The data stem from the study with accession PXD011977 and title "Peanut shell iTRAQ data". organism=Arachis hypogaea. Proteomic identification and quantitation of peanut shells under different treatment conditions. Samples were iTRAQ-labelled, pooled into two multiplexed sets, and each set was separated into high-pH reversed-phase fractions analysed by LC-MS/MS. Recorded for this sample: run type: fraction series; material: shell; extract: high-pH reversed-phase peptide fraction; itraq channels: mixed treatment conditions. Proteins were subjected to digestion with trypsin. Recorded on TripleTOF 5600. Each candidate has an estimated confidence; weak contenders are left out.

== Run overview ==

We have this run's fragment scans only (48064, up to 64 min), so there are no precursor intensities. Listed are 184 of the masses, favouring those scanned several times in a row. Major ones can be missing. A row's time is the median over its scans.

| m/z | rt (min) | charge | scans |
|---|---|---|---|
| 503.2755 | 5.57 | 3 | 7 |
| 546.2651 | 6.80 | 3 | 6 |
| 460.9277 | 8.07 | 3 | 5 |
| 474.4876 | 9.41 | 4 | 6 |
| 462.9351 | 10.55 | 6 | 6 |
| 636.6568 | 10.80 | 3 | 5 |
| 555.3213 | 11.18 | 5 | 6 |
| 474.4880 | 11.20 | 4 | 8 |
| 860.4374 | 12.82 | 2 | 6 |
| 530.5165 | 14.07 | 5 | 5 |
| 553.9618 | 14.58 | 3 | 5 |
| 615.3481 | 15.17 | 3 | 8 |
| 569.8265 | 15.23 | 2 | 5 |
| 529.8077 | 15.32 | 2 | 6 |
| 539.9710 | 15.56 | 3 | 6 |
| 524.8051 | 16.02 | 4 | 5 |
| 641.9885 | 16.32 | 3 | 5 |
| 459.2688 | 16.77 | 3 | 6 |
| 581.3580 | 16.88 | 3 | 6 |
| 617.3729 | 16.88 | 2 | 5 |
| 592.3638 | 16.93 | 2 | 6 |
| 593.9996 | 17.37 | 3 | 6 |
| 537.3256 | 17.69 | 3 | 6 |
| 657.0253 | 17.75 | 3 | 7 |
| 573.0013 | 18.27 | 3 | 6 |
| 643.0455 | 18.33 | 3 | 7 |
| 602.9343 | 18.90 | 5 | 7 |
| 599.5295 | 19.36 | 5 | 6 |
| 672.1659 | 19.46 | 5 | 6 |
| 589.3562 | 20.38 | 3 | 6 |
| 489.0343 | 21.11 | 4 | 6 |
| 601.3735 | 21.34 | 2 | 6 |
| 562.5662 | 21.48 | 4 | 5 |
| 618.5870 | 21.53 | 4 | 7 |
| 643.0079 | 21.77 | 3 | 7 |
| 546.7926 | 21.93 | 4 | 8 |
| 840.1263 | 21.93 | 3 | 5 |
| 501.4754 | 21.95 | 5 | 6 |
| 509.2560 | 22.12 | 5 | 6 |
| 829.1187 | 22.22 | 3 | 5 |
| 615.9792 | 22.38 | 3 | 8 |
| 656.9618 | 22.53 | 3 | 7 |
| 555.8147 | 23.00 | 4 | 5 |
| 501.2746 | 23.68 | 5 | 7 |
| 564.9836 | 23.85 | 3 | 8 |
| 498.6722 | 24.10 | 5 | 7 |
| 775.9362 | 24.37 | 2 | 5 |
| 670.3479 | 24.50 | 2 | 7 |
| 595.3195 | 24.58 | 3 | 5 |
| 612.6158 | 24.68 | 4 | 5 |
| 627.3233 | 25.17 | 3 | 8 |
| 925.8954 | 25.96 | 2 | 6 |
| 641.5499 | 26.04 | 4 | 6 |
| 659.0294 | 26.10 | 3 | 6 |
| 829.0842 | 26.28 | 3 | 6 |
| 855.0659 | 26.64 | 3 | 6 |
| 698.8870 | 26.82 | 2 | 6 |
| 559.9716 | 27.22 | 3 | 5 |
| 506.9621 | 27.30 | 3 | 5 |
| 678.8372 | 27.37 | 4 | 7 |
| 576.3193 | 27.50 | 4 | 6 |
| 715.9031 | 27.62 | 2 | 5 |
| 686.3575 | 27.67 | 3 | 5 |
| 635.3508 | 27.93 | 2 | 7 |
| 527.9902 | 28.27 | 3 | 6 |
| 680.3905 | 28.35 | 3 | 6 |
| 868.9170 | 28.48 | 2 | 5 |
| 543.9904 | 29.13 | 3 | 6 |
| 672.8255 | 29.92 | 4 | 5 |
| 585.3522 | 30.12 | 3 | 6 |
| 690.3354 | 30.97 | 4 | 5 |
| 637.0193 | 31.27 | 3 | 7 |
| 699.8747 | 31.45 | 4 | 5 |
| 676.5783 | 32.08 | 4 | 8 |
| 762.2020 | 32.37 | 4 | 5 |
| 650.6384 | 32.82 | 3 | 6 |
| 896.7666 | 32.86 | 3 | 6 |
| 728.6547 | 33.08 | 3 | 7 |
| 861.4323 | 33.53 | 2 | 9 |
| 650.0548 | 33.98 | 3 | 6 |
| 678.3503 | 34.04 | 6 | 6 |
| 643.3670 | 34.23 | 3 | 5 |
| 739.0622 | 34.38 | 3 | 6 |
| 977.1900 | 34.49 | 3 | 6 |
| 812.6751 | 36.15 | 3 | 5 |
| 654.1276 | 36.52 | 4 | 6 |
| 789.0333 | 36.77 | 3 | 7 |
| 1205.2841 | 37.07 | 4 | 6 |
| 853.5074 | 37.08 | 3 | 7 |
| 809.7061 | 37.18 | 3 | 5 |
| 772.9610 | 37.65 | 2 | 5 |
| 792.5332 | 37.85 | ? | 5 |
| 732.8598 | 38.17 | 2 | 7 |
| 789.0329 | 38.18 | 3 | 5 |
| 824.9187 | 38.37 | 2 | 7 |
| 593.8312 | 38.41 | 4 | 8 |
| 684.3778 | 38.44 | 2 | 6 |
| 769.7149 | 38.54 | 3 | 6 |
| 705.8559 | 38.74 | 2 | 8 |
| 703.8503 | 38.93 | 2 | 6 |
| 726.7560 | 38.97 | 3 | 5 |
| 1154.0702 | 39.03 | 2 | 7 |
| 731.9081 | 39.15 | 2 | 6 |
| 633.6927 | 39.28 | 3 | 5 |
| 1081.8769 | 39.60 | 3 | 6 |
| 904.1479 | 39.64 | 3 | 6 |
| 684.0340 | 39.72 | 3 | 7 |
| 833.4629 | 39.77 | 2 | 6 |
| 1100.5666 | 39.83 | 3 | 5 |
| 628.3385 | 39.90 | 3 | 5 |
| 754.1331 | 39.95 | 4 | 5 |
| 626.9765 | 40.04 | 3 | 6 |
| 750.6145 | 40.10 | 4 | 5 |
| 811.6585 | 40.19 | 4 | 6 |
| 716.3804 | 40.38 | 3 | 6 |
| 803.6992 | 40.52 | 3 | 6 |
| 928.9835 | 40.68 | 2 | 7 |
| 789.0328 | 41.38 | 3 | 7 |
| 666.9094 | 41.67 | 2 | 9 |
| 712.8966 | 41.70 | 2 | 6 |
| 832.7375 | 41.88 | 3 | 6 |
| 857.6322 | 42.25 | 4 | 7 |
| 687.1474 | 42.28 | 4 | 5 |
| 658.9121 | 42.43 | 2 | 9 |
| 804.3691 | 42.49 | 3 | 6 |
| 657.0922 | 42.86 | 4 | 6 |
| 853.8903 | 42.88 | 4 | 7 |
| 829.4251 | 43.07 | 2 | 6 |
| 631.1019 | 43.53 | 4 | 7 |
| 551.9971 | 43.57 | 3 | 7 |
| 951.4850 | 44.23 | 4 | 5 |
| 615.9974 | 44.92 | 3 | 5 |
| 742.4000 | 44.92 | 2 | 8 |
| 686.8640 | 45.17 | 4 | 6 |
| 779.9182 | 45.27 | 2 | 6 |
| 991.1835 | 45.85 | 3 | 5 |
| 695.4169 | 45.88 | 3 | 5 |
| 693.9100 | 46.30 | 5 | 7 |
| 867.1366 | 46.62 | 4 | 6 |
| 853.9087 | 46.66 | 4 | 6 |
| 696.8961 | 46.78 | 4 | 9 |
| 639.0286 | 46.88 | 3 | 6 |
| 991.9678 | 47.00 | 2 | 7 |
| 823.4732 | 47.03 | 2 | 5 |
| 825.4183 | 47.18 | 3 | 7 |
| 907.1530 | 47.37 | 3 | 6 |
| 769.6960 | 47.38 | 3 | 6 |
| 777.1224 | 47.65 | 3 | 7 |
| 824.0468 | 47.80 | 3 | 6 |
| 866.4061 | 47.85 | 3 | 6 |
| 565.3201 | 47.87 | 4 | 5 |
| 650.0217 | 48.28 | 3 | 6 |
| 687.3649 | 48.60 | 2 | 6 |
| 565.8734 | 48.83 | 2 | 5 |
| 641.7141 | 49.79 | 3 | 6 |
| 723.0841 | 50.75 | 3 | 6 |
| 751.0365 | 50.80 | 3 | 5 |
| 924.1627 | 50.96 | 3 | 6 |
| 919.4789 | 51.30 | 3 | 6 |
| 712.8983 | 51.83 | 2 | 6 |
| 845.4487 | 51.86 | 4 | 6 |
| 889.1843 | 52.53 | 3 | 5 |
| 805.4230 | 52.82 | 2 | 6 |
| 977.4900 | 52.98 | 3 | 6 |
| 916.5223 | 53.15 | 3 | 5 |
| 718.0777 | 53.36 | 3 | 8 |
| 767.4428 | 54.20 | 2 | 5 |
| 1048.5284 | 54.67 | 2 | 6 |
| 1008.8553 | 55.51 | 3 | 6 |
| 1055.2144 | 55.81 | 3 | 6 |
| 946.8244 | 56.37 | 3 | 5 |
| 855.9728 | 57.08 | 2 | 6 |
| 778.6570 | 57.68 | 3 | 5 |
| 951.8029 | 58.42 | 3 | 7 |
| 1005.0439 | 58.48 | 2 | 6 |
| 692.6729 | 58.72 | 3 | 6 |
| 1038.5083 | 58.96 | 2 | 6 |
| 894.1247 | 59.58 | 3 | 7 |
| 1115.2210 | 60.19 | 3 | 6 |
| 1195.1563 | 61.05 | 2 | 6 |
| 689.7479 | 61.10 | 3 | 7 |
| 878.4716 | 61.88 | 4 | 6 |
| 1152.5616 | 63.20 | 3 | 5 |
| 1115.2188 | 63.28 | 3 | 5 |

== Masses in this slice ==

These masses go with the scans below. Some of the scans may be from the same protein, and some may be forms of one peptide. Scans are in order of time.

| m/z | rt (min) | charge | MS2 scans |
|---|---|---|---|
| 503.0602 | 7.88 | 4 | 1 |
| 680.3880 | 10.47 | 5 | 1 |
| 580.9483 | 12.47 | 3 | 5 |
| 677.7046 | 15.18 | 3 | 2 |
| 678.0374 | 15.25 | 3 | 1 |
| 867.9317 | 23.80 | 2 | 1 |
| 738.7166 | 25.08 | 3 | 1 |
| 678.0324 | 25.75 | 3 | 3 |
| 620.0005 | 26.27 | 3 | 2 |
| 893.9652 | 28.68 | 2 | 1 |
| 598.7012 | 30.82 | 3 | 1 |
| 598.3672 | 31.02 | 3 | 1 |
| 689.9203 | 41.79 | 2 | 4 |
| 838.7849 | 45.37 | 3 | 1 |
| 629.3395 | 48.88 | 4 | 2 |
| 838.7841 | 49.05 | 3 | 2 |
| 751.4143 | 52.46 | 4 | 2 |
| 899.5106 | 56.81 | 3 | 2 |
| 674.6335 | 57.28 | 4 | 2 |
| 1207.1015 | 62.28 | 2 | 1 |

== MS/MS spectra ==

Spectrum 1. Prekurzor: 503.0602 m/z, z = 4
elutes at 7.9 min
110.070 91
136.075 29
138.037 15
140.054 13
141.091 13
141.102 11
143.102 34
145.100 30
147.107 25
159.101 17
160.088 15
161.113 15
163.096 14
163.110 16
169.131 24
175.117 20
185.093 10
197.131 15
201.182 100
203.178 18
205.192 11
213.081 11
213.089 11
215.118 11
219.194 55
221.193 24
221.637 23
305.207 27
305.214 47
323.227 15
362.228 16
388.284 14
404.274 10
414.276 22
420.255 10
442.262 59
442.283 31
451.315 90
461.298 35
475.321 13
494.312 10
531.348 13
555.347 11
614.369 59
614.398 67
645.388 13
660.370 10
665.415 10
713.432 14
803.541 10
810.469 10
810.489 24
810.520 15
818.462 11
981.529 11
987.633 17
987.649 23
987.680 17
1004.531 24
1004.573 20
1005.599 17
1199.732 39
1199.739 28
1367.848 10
Explained peaks:
y1 +K(itraq8)	451.315
y2 +Y	614.369
y3 +V	713.432
y4 +P	810.489
b1 +(itraq8)-H	442.262
b1^2+	221.637
b2 +L	555.347
b3 +K(itraq8)	987.649
b5 +PD	1199.739
y6-H2O	1004.573
a1	414.276
immonium H	110.070
immonium Y	136.075
whole tag	305.207
Ranked matches: {"(itraq8)-HLK(itraq8)PDPVYK(itraq8)": "99%"}
Source protein: Eukaryotic translation initiation factor 3 subunit B (Ahy_B10g104643, A0A444X619)

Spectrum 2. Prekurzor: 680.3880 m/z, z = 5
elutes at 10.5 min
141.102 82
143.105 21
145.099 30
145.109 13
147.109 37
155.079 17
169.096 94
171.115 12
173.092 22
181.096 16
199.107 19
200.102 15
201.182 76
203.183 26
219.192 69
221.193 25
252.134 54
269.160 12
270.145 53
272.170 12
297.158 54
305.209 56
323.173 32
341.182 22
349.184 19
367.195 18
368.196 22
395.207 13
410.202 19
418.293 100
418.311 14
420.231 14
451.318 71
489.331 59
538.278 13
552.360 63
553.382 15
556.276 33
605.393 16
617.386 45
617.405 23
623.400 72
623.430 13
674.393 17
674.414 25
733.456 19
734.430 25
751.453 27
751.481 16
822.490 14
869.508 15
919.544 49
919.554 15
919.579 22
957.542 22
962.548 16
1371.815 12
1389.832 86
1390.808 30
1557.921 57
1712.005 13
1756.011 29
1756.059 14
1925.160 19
Explained peaks:
y1 +K(itraq8)	451.318
y2 +T	552.360
y3 +A	623.400
y4 +Q	751.453
y5 +A	822.490
y6 +P	919.554
b1 +(itraq8)-L	418.293
b2 +A	489.331
b3 +Q	617.386
b4 +G	674.414
b7 +PGE	957.542
b8 +K(itraq8)	1389.832
b10 +PA	1557.921
b12 +PT	1756.011
b14^2+ +PA	962.548
y3-H2O	605.393
y4-H2O	733.456
y4-NH3	734.430
b8-H2O	1371.815
b12-H2O^2+	869.508
int APT-H2O	252.134
int APT	270.145
int APAT	341.182
int PAPT	367.195
whole tag	305.209
Ranked matches: {"(itraq8)-LAQGPGEK(itraq8)PAPTPAPATASQPAQATK(itraq8)": "99%"}
Source protein: Ribosomal protein L19 (Ahy_A06g027072, A0A445CMJ7)

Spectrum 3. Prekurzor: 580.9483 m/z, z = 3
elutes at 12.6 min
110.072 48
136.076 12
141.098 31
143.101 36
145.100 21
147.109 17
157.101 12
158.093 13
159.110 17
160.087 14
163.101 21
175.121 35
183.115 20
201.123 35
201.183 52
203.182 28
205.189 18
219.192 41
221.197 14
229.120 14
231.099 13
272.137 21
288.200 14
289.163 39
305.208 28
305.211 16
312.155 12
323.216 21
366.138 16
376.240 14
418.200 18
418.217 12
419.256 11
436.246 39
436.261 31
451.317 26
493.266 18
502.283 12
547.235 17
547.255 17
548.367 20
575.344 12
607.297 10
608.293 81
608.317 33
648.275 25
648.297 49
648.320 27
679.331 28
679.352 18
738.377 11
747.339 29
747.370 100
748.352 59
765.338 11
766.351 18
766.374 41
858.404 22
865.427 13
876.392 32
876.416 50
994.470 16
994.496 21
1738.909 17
Explained peaks:
y1 +R	175.121
y2 +N	289.163
y3 +E	418.200
y4 +E	547.255
y5 +T	648.297
y6 +V	747.370
y7 +E	876.416
b1 +(itraq8)-M	436.246
b2 +G	493.266
b3 +D	608.293
b4 +A	679.331
b5 +S	766.374
b6 +V	865.427
b7 +E	994.470
y1-NH3	158.093
y2-NH3	272.137
y7-H2O	858.404
b5-H2O	748.352
a5	738.377
int VT	201.123
int VE	229.120
int TE	231.099
whole tag	305.211
Ranked matches: {"(itraq8)-MGDASVEVTEENR": "99%"}
Source protein: STI1 domain-containing protein (Ahy_A01g002628, A0A445ERB3)

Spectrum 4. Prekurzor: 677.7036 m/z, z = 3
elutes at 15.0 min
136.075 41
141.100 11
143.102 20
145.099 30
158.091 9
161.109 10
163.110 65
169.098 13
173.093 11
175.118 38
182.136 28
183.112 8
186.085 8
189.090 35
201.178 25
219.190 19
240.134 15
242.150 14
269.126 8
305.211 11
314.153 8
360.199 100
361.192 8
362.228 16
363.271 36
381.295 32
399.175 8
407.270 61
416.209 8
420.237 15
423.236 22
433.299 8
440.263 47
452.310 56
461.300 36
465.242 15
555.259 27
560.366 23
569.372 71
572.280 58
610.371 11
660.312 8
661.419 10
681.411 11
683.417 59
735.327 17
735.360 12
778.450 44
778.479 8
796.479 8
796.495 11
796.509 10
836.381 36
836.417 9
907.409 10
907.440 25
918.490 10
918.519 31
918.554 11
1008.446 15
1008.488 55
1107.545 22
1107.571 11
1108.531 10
Explained peaks:
y1 +R	175.118
y4 +PPA	440.263
y6 +AV	610.371
y7 +A	681.411
y8 +P	778.450
b1 +(itraq8)-G	362.228
b2 +V	461.300
b3 +V	560.366
b4 +T	661.419
b6 +QE	918.519
y1-NH3	158.091
y4-NH3	423.236
int PAA	240.134
int AAV	242.150
immonium Y	136.075
whole tag	305.211
Ranked matches: {"(itraq8)-GVVTQEYATPAAVPPAR": "99%"}
Source protein: Bet v I/Major latex protein domain-containing protein (Ahy_B04g070186, A0A444ZFJ7)

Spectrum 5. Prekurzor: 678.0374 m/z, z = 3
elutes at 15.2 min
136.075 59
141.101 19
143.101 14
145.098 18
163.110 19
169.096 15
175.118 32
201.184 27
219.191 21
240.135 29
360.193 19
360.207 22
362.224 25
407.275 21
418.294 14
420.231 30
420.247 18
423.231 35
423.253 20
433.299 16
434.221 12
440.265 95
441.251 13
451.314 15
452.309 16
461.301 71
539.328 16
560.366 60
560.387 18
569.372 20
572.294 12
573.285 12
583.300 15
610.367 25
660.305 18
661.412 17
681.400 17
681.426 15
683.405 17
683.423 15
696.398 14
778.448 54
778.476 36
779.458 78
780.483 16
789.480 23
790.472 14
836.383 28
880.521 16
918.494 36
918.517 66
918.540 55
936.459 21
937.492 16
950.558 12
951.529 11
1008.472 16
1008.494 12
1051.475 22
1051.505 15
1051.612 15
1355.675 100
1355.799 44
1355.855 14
Explained peaks:
y1 +R	175.118
y4 +PPA	440.265
y5 +V	539.328
y6 +A	610.367
y7 +A	681.400
y8 +P	778.448
y10 +AT	950.558
b2 +(itraq8)-GV	461.301
b3 +V	560.366
b4 +T	661.412
b5 +Q	789.480
b6 +E	918.517
y4-NH3	423.231
a2	433.299
int PAA	240.135
immonium Y	136.075
y8 iso1	779.458
Ranked matches: {"(itraq8)-GVVTQEYATPAAVPPAR as its M+1 isotope": "45%", "something unlisted": "55%"}
Source protein: Bet v I/Major latex protein domain-containing protein (Ahy_B04g070186, A0A444ZFJ7), if the peptide is right

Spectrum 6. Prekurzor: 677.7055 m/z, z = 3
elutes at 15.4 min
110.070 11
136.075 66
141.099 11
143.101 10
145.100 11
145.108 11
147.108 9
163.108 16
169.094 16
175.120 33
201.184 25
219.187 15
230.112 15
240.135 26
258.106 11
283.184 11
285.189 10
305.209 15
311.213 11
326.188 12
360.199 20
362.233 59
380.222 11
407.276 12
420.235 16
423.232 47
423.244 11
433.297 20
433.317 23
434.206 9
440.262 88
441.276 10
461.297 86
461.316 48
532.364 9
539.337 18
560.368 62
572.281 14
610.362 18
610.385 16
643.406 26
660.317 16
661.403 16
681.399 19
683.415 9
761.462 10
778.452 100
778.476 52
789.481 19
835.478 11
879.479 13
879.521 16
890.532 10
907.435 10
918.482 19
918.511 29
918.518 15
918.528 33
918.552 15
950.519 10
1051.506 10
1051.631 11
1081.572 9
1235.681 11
Same precursor as scan 4 and at about the same time. Recurring here: that scan's b2, b3, b6, y1, y4, y6, y7 and y8.
Explained peaks:
y1 +R	175.120
y4 +PPA	440.262
y5 +V	539.337
y6 +A	610.362
y7 +A	681.399
y8 +P	778.452
y9 +T	879.521
b1 +(itraq8)-G	362.233
b2 +V	461.297
b3 +V	560.368
b5 +TQ	789.481
b6 +E	918.518
b7 +Y	1081.572
y3-NH3	326.188
y4-NH3	423.232
b4-H2O	643.406
b9-H2O	1235.681
int TQ	230.112
int PAA	240.135
int QE	258.106
immonium Y	136.075
Ranked matches: {"(itraq8)-GVVTQEYATPAAVPPAR": "99%"}
Source protein: Bet v I/Major latex protein domain-containing protein (Ahy_B04g070186, A0A444ZFJ7)

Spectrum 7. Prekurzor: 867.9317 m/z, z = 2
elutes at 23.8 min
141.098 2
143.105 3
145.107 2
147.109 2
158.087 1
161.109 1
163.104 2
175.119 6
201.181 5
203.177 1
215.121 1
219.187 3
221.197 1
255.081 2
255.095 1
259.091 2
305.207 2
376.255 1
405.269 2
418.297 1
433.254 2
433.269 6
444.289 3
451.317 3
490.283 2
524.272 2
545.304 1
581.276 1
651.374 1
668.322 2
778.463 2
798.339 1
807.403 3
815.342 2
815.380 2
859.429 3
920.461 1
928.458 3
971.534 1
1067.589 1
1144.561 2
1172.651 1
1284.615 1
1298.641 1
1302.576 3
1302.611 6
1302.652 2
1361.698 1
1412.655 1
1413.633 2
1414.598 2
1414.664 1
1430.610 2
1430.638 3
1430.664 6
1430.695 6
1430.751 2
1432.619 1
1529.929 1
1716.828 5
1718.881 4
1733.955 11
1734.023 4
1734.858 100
Explained peaks:
y1 +R	175.119
y5	581.276
y7 +FS	815.380
y8 +L	928.458
y12	1302.611
b1 +(itraq8)-Q	433.269
b5	807.403
b10	1298.641
y7-NH3	798.339
a1	405.269
precursor-NH3^2+	859.429
precursor	1734.858
Ranked matches: {"(itraq8)-QGTSELFSGSFDR": "90%"}
Source protein: Uncharacterized protein (Ahy_A04g020860, A0A445DJ09)

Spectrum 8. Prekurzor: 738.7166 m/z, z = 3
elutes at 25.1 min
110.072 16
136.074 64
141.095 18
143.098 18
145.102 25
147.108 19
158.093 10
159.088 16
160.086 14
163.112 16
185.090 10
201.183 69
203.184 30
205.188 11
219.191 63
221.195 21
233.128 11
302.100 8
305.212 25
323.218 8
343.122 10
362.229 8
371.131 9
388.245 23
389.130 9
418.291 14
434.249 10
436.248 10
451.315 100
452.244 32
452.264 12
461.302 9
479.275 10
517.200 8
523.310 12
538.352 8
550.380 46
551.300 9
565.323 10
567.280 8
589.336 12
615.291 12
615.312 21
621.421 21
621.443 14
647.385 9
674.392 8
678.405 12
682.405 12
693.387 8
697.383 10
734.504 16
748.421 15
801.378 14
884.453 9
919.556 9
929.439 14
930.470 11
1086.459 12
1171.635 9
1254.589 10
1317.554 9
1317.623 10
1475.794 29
Explained peaks:
y1 +K(itraq8)	451.315
y2 +V	550.380
y3 +A	621.421
y4 +L	734.504
b1 +(itraq8)-M(ox)	452.244
b2 +Y	615.312
b3 +W	801.378
b4 +Q	929.439
b8	1317.554
int WQSN(deam)	517.200
immonium Y	136.074
immonium W	159.088
whole tag	305.212
Ranked matches: {"(itraq8)-M(ox)YWQSN(deam)GEYLAVK(itraq8)": "90%"}
Source protein: Eukaryotic translation initiation factor 3 subunit B (Ahy_B10g104643, A0A444X619)

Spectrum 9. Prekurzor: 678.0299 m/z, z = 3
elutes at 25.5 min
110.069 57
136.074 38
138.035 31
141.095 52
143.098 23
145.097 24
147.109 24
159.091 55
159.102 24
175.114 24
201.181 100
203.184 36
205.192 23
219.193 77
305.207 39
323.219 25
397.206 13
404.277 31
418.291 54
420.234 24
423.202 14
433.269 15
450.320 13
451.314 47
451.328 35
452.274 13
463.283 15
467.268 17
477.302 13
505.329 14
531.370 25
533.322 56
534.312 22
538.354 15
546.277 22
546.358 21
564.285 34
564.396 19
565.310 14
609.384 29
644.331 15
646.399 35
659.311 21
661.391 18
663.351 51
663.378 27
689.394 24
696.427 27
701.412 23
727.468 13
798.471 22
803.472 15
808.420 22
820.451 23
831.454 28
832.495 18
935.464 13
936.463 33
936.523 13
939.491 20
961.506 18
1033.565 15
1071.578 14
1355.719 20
Explained peaks:
y1 +K(itraq8)	451.314
y3 +TG	609.384
y4 +S	696.427
y9	1355.719
b1 +(itraq8)-D	420.234
b3 +GS	564.285
b5 +IM	808.420
b6 +Q	936.463
b3-H2O	546.277
immonium W	159.091
Ranked matches: {"(itraq8)-DGSIMQWDVSTGK(itraq8)": "65%", "something unlisted": "35%"}
Source protein: Uncharacterized protein (Ahy_A04g020860, A0A445DJ09), if the peptide is right

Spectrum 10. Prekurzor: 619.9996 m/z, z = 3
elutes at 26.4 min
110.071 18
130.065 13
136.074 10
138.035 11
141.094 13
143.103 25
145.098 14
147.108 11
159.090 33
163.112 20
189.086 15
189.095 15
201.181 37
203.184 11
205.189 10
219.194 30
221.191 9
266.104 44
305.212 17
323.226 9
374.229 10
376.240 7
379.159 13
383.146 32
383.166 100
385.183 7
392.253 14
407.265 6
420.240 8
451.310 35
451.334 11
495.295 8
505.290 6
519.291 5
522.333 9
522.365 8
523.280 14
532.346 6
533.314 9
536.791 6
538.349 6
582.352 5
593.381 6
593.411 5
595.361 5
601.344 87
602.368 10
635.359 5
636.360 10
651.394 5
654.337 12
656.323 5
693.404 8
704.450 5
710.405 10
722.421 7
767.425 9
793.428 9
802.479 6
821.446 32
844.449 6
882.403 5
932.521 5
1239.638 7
Explained peaks:
y1 +K(itraq8)	451.310
y2 +A	522.365
y3 +A	593.381
y4 +E	722.421
y6^2+ +WE	519.291
b2 +(itraq8)-SM	523.280
b3 +L	636.360
b4 +G	693.404
b5 +Q	821.446
a2	495.295
immonium W	159.090
whole tag	305.212
Ranked matches: {"(itraq8)-SMLGQWEEAAK(itraq8)": "99%"}
Source protein: STI1 domain-containing protein (Ahy_A01g002628, A0A445ERB3)

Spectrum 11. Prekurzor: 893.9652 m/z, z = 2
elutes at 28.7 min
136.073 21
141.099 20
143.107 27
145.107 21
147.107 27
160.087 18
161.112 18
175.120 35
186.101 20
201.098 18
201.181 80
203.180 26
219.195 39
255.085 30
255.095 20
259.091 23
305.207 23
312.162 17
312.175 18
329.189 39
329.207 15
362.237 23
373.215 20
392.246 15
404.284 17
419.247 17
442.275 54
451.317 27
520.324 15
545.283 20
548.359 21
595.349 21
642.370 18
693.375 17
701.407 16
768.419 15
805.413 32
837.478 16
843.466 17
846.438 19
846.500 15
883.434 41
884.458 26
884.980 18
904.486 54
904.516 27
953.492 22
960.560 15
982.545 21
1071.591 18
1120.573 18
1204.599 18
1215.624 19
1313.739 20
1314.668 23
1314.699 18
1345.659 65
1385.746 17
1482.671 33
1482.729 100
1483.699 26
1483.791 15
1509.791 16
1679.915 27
Explained peaks:
y1 +R	175.120
y3 +PG	329.189
y4 +I	442.275
y7 +YAE	805.413
y8 +V	904.486
y10 +TD	1120.573
b1 +(itraq8)-G	362.237
b5	768.419
b6 +D	883.434
b10	1345.659
y3-NH3	312.162
immonium Y	136.073
Ranked matches: {"(itraq8)-GGTFTDVYAEIPGR": "99%"}
Source protein: a variant or close relative of 5-oxoprolinase (Ahy_B02g059095, A0A445AG48)

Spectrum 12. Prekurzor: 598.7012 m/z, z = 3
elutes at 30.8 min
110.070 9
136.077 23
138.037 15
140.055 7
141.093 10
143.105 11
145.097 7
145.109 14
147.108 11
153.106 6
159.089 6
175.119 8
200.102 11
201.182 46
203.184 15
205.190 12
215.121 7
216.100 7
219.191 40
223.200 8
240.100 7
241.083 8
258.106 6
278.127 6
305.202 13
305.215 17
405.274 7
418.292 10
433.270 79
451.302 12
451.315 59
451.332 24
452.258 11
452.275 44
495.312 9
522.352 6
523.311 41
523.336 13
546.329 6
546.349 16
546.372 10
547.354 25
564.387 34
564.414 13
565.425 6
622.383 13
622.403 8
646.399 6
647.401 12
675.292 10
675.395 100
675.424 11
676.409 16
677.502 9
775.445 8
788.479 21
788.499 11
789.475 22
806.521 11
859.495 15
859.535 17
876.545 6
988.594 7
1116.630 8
Explained peaks:
y1 +K(itraq8)	451.315
y4 +ELI	806.521
b1 +(itraq8)-Q	433.270
b2 +I	546.349
b3 +E	675.395
b4 +I	788.479
b5 +A	859.535
b7 +QE	1116.630
y6-NH3	988.594
a1	405.274
a3	647.401
b2 iso1	547.354
Ranked matches: {"(itraq8)-QIEIAQELIK(itraq8) as its M+1 isotope": "95%"}
Source protein: K Homology domain-containing protein (Ahy_A05g024797, A0A445D6N7)

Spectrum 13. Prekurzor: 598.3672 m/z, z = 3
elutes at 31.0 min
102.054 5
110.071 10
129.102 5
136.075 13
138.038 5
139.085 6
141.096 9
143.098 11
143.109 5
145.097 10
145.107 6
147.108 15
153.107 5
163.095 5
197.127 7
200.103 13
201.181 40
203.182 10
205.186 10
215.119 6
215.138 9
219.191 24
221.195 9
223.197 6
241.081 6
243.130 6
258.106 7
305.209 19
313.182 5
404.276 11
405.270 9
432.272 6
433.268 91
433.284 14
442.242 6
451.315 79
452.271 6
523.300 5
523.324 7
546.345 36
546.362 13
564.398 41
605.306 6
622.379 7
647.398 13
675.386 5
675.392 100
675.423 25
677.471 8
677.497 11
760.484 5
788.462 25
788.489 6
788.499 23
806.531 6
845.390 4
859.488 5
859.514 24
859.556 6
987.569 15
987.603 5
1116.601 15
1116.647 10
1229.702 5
Explained peaks:
y1 +K(itraq8)	451.315
y2 +I	564.398
y3 +L	677.471
y4 +E	806.531
b1 +(itraq8)-Q	433.268
b2 +I	546.362
b3 +E	675.392
b4 +I	788.489
b5 +A	859.514
b6 +Q	987.569
b7 +E	1116.601
b8 +L	1229.702
y4-H2O	788.499
y6-H2O	987.603
a1	405.270
a3	647.398
a4	760.484
int AQ	200.103
int IE-CO	215.138
int IE	243.130
int QE	258.106
immonium E	102.054
whole tag	305.209
Ranked matches: {"(itraq8)-QIEIAQELIK(itraq8)": "99%"}
Source protein: K Homology domain-containing protein (Ahy_A05g024797, A0A445D6N7)

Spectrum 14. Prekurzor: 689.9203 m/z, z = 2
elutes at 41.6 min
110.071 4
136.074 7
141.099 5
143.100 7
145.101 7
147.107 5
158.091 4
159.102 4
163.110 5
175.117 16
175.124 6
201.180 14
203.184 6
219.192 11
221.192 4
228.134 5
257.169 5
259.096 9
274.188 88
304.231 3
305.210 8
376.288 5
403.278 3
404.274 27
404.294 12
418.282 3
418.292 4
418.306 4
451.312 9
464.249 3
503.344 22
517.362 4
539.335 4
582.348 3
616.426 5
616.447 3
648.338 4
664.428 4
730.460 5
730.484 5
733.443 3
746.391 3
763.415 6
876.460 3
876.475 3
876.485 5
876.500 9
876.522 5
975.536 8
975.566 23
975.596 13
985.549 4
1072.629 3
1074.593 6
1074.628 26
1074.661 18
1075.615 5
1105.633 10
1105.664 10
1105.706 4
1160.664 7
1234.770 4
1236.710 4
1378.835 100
Explained peaks:
y1 +R	175.117
y2 +V	274.188
y6	763.415
y7 +I	876.500
y8 +V	975.566
b1 +(itraq8)-V	404.274
b2 +V	503.344
b3 +I	616.426
b4 +N	730.484
b7 +IFD	1105.664
y1-NH3	158.091
y6-NH3	746.391
a1	376.288
precursor	1378.835
Ranked matches: {"(itraq8)-VVINIFDVR": "99%"}
Source protein: Eukaryotic translation initiation factor 3 subunit B (Ahy_B10g104643, A0A444X619)

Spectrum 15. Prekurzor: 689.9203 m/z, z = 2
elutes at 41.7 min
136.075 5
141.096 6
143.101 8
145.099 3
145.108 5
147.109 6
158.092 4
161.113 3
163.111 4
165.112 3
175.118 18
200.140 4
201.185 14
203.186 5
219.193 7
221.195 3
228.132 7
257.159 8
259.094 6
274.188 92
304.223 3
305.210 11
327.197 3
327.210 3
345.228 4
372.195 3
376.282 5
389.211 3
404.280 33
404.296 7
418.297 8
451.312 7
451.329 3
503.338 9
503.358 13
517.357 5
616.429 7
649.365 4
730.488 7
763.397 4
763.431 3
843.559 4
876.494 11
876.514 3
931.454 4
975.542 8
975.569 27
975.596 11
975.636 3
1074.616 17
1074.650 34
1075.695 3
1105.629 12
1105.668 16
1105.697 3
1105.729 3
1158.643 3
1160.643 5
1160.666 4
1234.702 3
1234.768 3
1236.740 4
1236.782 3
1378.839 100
Same precursor as scan 14 and at about the same time. The peaks in common include that scan's b3, b4, b7, y1, y2, y6, y7 and y8.
Explained peaks:
y1 +R	175.118
y2 +V	274.188
y3 +D	389.211
y5 +IF	649.365
y6 +N	763.397
y7 +I	876.494
y8 +V	975.569
b1 +(itraq8)-V	404.280
b2 +V	503.358
b3 +I	616.429
b4 +N	730.488
b5 +I	843.559
b7 +FD	1105.668
y1-NH3	158.092
y2-NH3	257.159
y3-NH3	372.195
a1	376.282
precursor	1378.839
int IN-CO	200.140
int IN	228.132
whole tag	305.210
Ranked matches: {"(itraq8)-VVINIFDVR": "99%"}
Source protein: Eukaryotic translation initiation factor 3 subunit B (Ahy_B10g104643, A0A444X619)

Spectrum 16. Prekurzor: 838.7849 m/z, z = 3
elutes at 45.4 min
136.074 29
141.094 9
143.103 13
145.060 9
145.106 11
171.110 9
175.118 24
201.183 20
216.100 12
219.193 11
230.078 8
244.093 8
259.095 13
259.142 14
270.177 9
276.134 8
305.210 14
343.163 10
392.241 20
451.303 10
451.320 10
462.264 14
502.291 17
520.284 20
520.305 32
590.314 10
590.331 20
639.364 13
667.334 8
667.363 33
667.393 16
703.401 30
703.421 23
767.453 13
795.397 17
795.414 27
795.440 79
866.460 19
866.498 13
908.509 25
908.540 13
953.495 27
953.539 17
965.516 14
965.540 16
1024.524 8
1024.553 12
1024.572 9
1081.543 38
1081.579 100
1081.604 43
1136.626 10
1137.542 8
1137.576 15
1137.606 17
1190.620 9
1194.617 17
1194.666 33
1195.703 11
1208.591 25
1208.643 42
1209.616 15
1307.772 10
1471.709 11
Explained peaks:
y1 +R	175.118
y4 +SVT	462.264
y5 +Q	590.331
y6 +I	703.401
y7 +Y	866.460
y8 +S	953.495
y9 +A	1024.553
y10 +G	1081.579
y11 +L	1194.666
b1 +(itraq8)-S	392.241
b2 +Q	520.305
b3 +F	667.363
b4 +Q	795.440
b5 +L	908.509
b6 +G	965.540
y2-NH3	259.142
y16-NH3^2+	795.414
b2-H2O	502.291
b9-NH3	1190.620
int LG	171.110
int QF	276.134
immonium Y	136.074
whole tag	305.210
Ranked matches: {"(itraq8)-SQFQLGNGALLGASYIQSVTR": "99%"}
Source protein: THO complex subunit 2 (Ahy_A03g010777, A0A445DNF9)

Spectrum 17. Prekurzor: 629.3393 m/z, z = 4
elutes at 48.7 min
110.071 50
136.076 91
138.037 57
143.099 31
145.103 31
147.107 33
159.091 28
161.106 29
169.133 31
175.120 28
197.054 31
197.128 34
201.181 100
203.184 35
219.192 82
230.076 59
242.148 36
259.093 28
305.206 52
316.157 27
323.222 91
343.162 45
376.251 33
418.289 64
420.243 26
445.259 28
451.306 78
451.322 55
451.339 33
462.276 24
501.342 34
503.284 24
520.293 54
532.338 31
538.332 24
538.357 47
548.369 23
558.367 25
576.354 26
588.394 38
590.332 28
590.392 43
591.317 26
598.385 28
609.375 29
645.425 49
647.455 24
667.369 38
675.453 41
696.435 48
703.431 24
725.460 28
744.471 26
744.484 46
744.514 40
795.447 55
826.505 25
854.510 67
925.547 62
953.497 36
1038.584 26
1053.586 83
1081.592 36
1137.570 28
Same neutral mass as scan 16, in a different charge state, but 3 min later. The peaks in common include scan 16's b2, b3, y1, y5 and y8.
Explained peaks:
y1 +R	175.120
y5	590.332
y8 +SYI	953.497
b2 +(itraq8)-SQ	520.293
b3 +F	667.369
b2-NH3	503.284
immonium Y	136.076
Ranked matches: {"(itraq8)-SQFQLGNGALLGASYIQSVTR": "90%"}
Source protein: THO complex subunit 2 (Ahy_A03g010777, A0A445DNF9)

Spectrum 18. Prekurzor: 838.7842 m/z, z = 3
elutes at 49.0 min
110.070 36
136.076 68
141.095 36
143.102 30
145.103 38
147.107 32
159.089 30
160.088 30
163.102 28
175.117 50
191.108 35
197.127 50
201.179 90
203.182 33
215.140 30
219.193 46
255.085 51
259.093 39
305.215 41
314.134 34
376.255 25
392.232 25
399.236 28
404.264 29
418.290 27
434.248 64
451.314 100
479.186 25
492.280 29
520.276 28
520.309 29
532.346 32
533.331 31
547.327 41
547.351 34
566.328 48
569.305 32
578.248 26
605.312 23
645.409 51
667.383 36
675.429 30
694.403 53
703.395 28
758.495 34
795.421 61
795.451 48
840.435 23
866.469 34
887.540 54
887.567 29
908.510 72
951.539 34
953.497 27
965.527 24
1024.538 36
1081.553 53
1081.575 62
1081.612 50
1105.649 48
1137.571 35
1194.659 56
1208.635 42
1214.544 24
The same precursor as scan 16, but 4 min later. Recurring here: scan 16's b2, b5, b6, y1, y7, y8, y9 and y11.
Explained peaks:
y1 +R	175.117
y7	866.469
y8 +S	953.497
y9 +A	1024.538
y10 +G	1081.553
y11 +L	1194.659
b2 +(itraq8)-SQ	520.309
b3 +F	667.383
b4 +Q	795.421
b5 +L	908.510
b6 +G	965.527
immonium Y	136.076
Ranked matches: {"(itraq8)-SQFQLGNGALLGASYIQSVTR": "99%"}
Source protein: THO complex subunit 2 (Ahy_A03g010777, A0A445DNF9)

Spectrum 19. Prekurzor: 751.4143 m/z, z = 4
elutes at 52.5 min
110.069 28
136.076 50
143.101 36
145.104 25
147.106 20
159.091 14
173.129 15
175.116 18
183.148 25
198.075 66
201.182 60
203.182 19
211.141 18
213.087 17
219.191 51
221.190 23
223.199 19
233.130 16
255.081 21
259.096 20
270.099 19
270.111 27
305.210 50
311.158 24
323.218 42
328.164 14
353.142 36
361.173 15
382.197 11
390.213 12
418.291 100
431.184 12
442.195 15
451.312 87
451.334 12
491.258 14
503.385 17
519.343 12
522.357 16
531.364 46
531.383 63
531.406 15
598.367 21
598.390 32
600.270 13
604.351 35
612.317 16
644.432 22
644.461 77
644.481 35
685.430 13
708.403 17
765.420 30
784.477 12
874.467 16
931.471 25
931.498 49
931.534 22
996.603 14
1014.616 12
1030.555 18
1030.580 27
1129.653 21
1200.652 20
Explained peaks:
y1 +R	175.116
y3 +SQ	390.213
y4 +T	491.258
y5 +L	604.351
y8 +GNV	874.467
y9 +G	931.498
y10 +V	1030.555
y11 +V	1129.653
y12 +A	1200.652
b1 +(itraq8)-I	418.291
b2 +L	531.383
b3 +I	644.461
b7	1014.616
b7-H2O	996.603
a2	503.385
int PGD	270.111
int VGGN	328.164
int PGDTA	442.195
Ranked matches: {"(itraq8)-ILIPEGSFLSPGDTAAVVGGNVLTSQR": "99%"}
Source protein: 5-oxoprolinase (Ahy_B02g059095, A0A445AG48)

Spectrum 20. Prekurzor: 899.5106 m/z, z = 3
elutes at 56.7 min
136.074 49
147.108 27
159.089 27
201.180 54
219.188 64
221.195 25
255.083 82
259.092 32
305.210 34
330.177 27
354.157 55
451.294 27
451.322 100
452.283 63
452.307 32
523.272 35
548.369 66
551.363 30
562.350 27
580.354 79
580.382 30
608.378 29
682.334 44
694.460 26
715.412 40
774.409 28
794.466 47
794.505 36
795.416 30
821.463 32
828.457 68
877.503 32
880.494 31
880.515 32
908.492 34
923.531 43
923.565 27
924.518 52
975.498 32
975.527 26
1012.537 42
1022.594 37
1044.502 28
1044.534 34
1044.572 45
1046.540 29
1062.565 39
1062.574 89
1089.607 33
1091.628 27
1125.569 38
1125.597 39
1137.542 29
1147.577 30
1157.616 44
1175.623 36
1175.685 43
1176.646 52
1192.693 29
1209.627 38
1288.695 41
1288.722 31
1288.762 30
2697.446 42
Explained peaks:
y1 +K(itraq8)	451.322
y2 +E	580.354
y4 +TL	794.505
y5 +E	923.531
y6 +V	1022.594
y8 +GL	1192.693
b1 +(itraq8)-F	452.283
b4 +VYN	828.457
b5 +F	975.527
b6 +S	1062.565
b7 +I	1175.623
b8 +I	1288.722
y2-H2O	562.350
y8-NH3	1175.685
b6-H2O	1044.534
b7-H2O	1157.616
immonium Y	136.074
Ranked matches: {"(itraq8)-FVYNFSIIGGTGLVETLEK(itraq8) as its M+1 isotope": "99%"}
Source protein: a variant or close relative of Bet v I/Major latex protein domain-containing protein (Ahy_B04g070186, A0A444ZFJ7)

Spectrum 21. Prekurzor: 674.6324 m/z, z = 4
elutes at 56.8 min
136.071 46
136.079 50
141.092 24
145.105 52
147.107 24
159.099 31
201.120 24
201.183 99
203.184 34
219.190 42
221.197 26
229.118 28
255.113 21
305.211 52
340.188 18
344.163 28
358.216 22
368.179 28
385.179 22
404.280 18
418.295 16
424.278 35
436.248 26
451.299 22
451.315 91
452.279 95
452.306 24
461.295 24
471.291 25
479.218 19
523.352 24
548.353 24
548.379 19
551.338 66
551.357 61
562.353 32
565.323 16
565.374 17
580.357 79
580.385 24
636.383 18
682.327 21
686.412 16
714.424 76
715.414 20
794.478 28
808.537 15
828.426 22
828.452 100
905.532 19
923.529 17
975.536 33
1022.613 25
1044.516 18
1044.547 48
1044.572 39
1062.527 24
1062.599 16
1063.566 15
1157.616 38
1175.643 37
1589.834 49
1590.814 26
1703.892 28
Explained peaks:
y1 +K(itraq8)	451.315
y2 +E	580.357
y4 +TL	794.478
y5 +E	923.529
y6 +V	1022.613
b1 +(itraq8)-F	452.279
b2 +V	551.357
b3 +Y	714.424
b4 +N	828.452
b5 +F	975.536
b7 +SI	1175.643
y2-H2O	562.353
y5-H2O	905.532
b6-H2O	1044.547
b7-H2O	1157.616
a2	523.352
a3	686.412
whole tag	305.211
Ranked matches: {"(itraq8)-FVYNFSIIGGTGLVETLEK(itraq8)": "99%"}
Source protein: a variant or close relative of Bet v I/Major latex protein domain-containing protein (Ahy_B04g070186, A0A444ZFJ7)

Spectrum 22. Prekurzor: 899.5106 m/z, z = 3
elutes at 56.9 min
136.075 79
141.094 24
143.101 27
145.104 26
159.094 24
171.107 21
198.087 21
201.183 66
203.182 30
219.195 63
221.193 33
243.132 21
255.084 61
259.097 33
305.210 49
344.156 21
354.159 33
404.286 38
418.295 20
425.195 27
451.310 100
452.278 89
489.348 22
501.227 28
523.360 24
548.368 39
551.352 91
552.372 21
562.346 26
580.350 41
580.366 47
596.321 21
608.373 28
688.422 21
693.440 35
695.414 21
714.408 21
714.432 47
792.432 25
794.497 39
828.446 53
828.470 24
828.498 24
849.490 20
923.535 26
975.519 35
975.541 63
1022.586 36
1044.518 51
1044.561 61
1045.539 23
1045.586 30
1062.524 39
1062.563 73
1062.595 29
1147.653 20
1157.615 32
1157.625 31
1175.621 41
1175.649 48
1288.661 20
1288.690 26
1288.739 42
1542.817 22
Explained peaks:
y1 +K(itraq8)	451.310
y2 +E	580.366
y3 +L	693.440
y4 +T	794.497
y5 +E	923.535
y6 +V	1022.586
b1 +(itraq8)-F	452.278
b2 +V	551.352
b3 +Y	714.408
b4 +N	828.446
b5 +F	975.519
b6 +S	1062.563
b7 +I	1175.649
b8 +I	1288.739
y2-H2O	562.346
b6-H2O	1044.561
b6-NH3	1045.539
b7-H2O	1157.625
b12-H2O	1542.817
a2	523.360
int LE	243.132
immonium Y	136.075
whole tag	305.210
Ranked matches: {"(itraq8)-FVYNFSIIGGTGLVETLEK(itraq8) as its M+1 isotope": "99%"}
Source protein: a variant or close relative of Bet v I/Major latex protein domain-containing protein (Ahy_B04g070186, A0A444ZFJ7)

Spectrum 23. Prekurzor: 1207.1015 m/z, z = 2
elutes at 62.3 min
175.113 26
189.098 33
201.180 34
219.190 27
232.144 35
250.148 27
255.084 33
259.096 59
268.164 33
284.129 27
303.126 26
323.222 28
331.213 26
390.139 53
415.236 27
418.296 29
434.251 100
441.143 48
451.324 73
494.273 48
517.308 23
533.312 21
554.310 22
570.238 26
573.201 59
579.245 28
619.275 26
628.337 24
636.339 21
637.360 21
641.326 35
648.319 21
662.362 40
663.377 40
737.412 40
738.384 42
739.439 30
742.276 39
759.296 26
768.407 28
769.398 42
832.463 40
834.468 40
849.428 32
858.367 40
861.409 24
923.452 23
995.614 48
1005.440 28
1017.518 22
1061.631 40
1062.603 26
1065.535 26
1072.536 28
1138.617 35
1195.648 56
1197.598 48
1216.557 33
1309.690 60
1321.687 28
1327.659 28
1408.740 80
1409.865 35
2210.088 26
Explained peaks:
y2 +GR	232.144
y3 +V	331.213
y4 +Y	494.273
y6 +QF	769.398
y10	1195.648
y11 +N	1309.690
y12 +V	1408.740
b3 +(ac)-MDT	390.139
b7	759.296
b8 +V	858.367
b9 +F	1005.440
b5-H2O	573.201
b7-NH3	742.276
int PAV	268.164
int PAVF	415.236
Ranked matches: {"(ac)-MDTSNPAVFVNAELLQFYVGR": "95%"}
Source protein: Replication protein A 14 kDa subunit B (Ahy_B06g083277, A0A444YPT4)

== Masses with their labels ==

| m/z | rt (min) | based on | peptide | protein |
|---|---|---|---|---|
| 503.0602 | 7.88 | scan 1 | (itraq8)-HLK(itraq8)PDPVYK(itraq8) | Eukaryotic translation initiation factor 3 subunit B (A0A444X619) |
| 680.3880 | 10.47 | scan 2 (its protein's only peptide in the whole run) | (itraq8)-LAQGPGEK(itraq8)PAPTPAPATASQPAQATK(itraq8) | Ribosomal protein L19 (A0A445CMJ7) (rests on one peptide) |
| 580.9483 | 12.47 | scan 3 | (itraq8)-MGDASVEVTEENR | STI1 domain-containing protein (A0A445ERB3) |
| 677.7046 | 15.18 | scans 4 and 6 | (itraq8)-GVVTQEYATPAAVPPAR | Bet v I/Major latex protein domain-containing protein (A0A444ZFJ7) |
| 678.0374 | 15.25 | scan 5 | (itraq8)-GVVTQEYATPAAVPPAR as its M+1 isotope (only a guess) | Bet v I/Major latex protein domain-containing protein (A0A444ZFJ7), if the peptide is right |
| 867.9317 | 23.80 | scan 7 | (itraq8)-QGTSELFSGSFDR | Uncharacterized protein (A0A445DJ09) |
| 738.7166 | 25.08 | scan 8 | (itraq8)-M(ox)YWQSN(deam)GEYLAVK(itraq8) | Eukaryotic translation initiation factor 3 subunit B (A0A444X619) |
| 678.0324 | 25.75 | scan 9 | (itraq8)-DGSIMQWDVSTGK(itraq8) (uncertain) | Uncharacterized protein (A0A445DJ09), if the peptide is right |
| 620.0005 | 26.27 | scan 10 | (itraq8)-SMLGQWEEAAK(itraq8) | STI1 domain-containing protein (A0A445ERB3) |
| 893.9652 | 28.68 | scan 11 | (itraq8)-GGTFTDVYAEIPGR | a variant or close relative of 5-oxoprolinase (A0A445AG48) |
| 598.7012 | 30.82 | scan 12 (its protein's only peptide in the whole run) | (itraq8)-QIEIAQELIK(itraq8) as its M+1 isotope | K Homology domain-containing protein (A0A445D6N7) (rests on one peptide) |
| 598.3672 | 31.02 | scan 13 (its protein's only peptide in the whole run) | (itraq8)-QIEIAQELIK(itraq8) | K Homology domain-containing protein (A0A445D6N7) (rests on one peptide) |
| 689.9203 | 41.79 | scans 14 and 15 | (itraq8)-VVINIFDVR | Eukaryotic translation initiation factor 3 subunit B (A0A444X619) |
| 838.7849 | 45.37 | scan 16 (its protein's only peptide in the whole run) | (itraq8)-SQFQLGNGALLGASYIQSVTR | THO complex subunit 2 (A0A445DNF9) (rests on one peptide) |
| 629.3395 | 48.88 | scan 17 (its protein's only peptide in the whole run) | (itraq8)-SQFQLGNGALLGASYIQSVTR | THO complex subunit 2 (A0A445DNF9) (rests on one peptide) |
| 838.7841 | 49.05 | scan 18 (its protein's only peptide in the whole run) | (itraq8)-SQFQLGNGALLGASYIQSVTR | THO complex subunit 2 (A0A445DNF9) (rests on one peptide) |
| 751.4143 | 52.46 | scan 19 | (itraq8)-ILIPEGSFLSPGDTAAVVGGNVLTSQR | 5-oxoprolinase (A0A445AG48) |
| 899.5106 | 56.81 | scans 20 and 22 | (itraq8)-FVYNFSIIGGTGLVETLEK(itraq8) as its M+1 isotope | a variant or close relative of Bet v I/Major latex protein domain-containing protein (A0A444ZFJ7) |
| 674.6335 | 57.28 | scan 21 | (itraq8)-FVYNFSIIGGTGLVETLEK(itraq8) | a variant or close relative of Bet v I/Major latex protein domain-containing protein (A0A444ZFJ7) |
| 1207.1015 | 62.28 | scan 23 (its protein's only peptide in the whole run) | (ac)-MDTSNPAVFVNAELLQFYVGR | Replication protein A 14 kDa subunit B (A0A444YPT4) (rests on one peptide) |

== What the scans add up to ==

- Scans 1, 8, 14 and 15: 3 peptides of Eukaryotic translation initiation factor 3 subunit B (Ahy_B10g104643, A0A444X619). These scans cover residues 202-210, 285-293 and 416-428 of its 717 residues.
- Scans 3 and 10: 2 peptides of STI1 domain-containing protein (Ahy_A01g002628, A0A445ERB3). These scans cover residues 103-115 and 197-207 of its 389 residues.
- Scans 4, 6, 20, 21 and 22: 2 peptides of Bet v I/Major latex protein domain-containing protein (Ahy_B04g070186, A0A444ZFJ7) or of its close relatives. Scan 5 may belong here too.
- Scans 11 and 19: 2 peptides of 5-oxoprolinase (Ahy_B02g059095, A0A445AG48) or of its close relatives.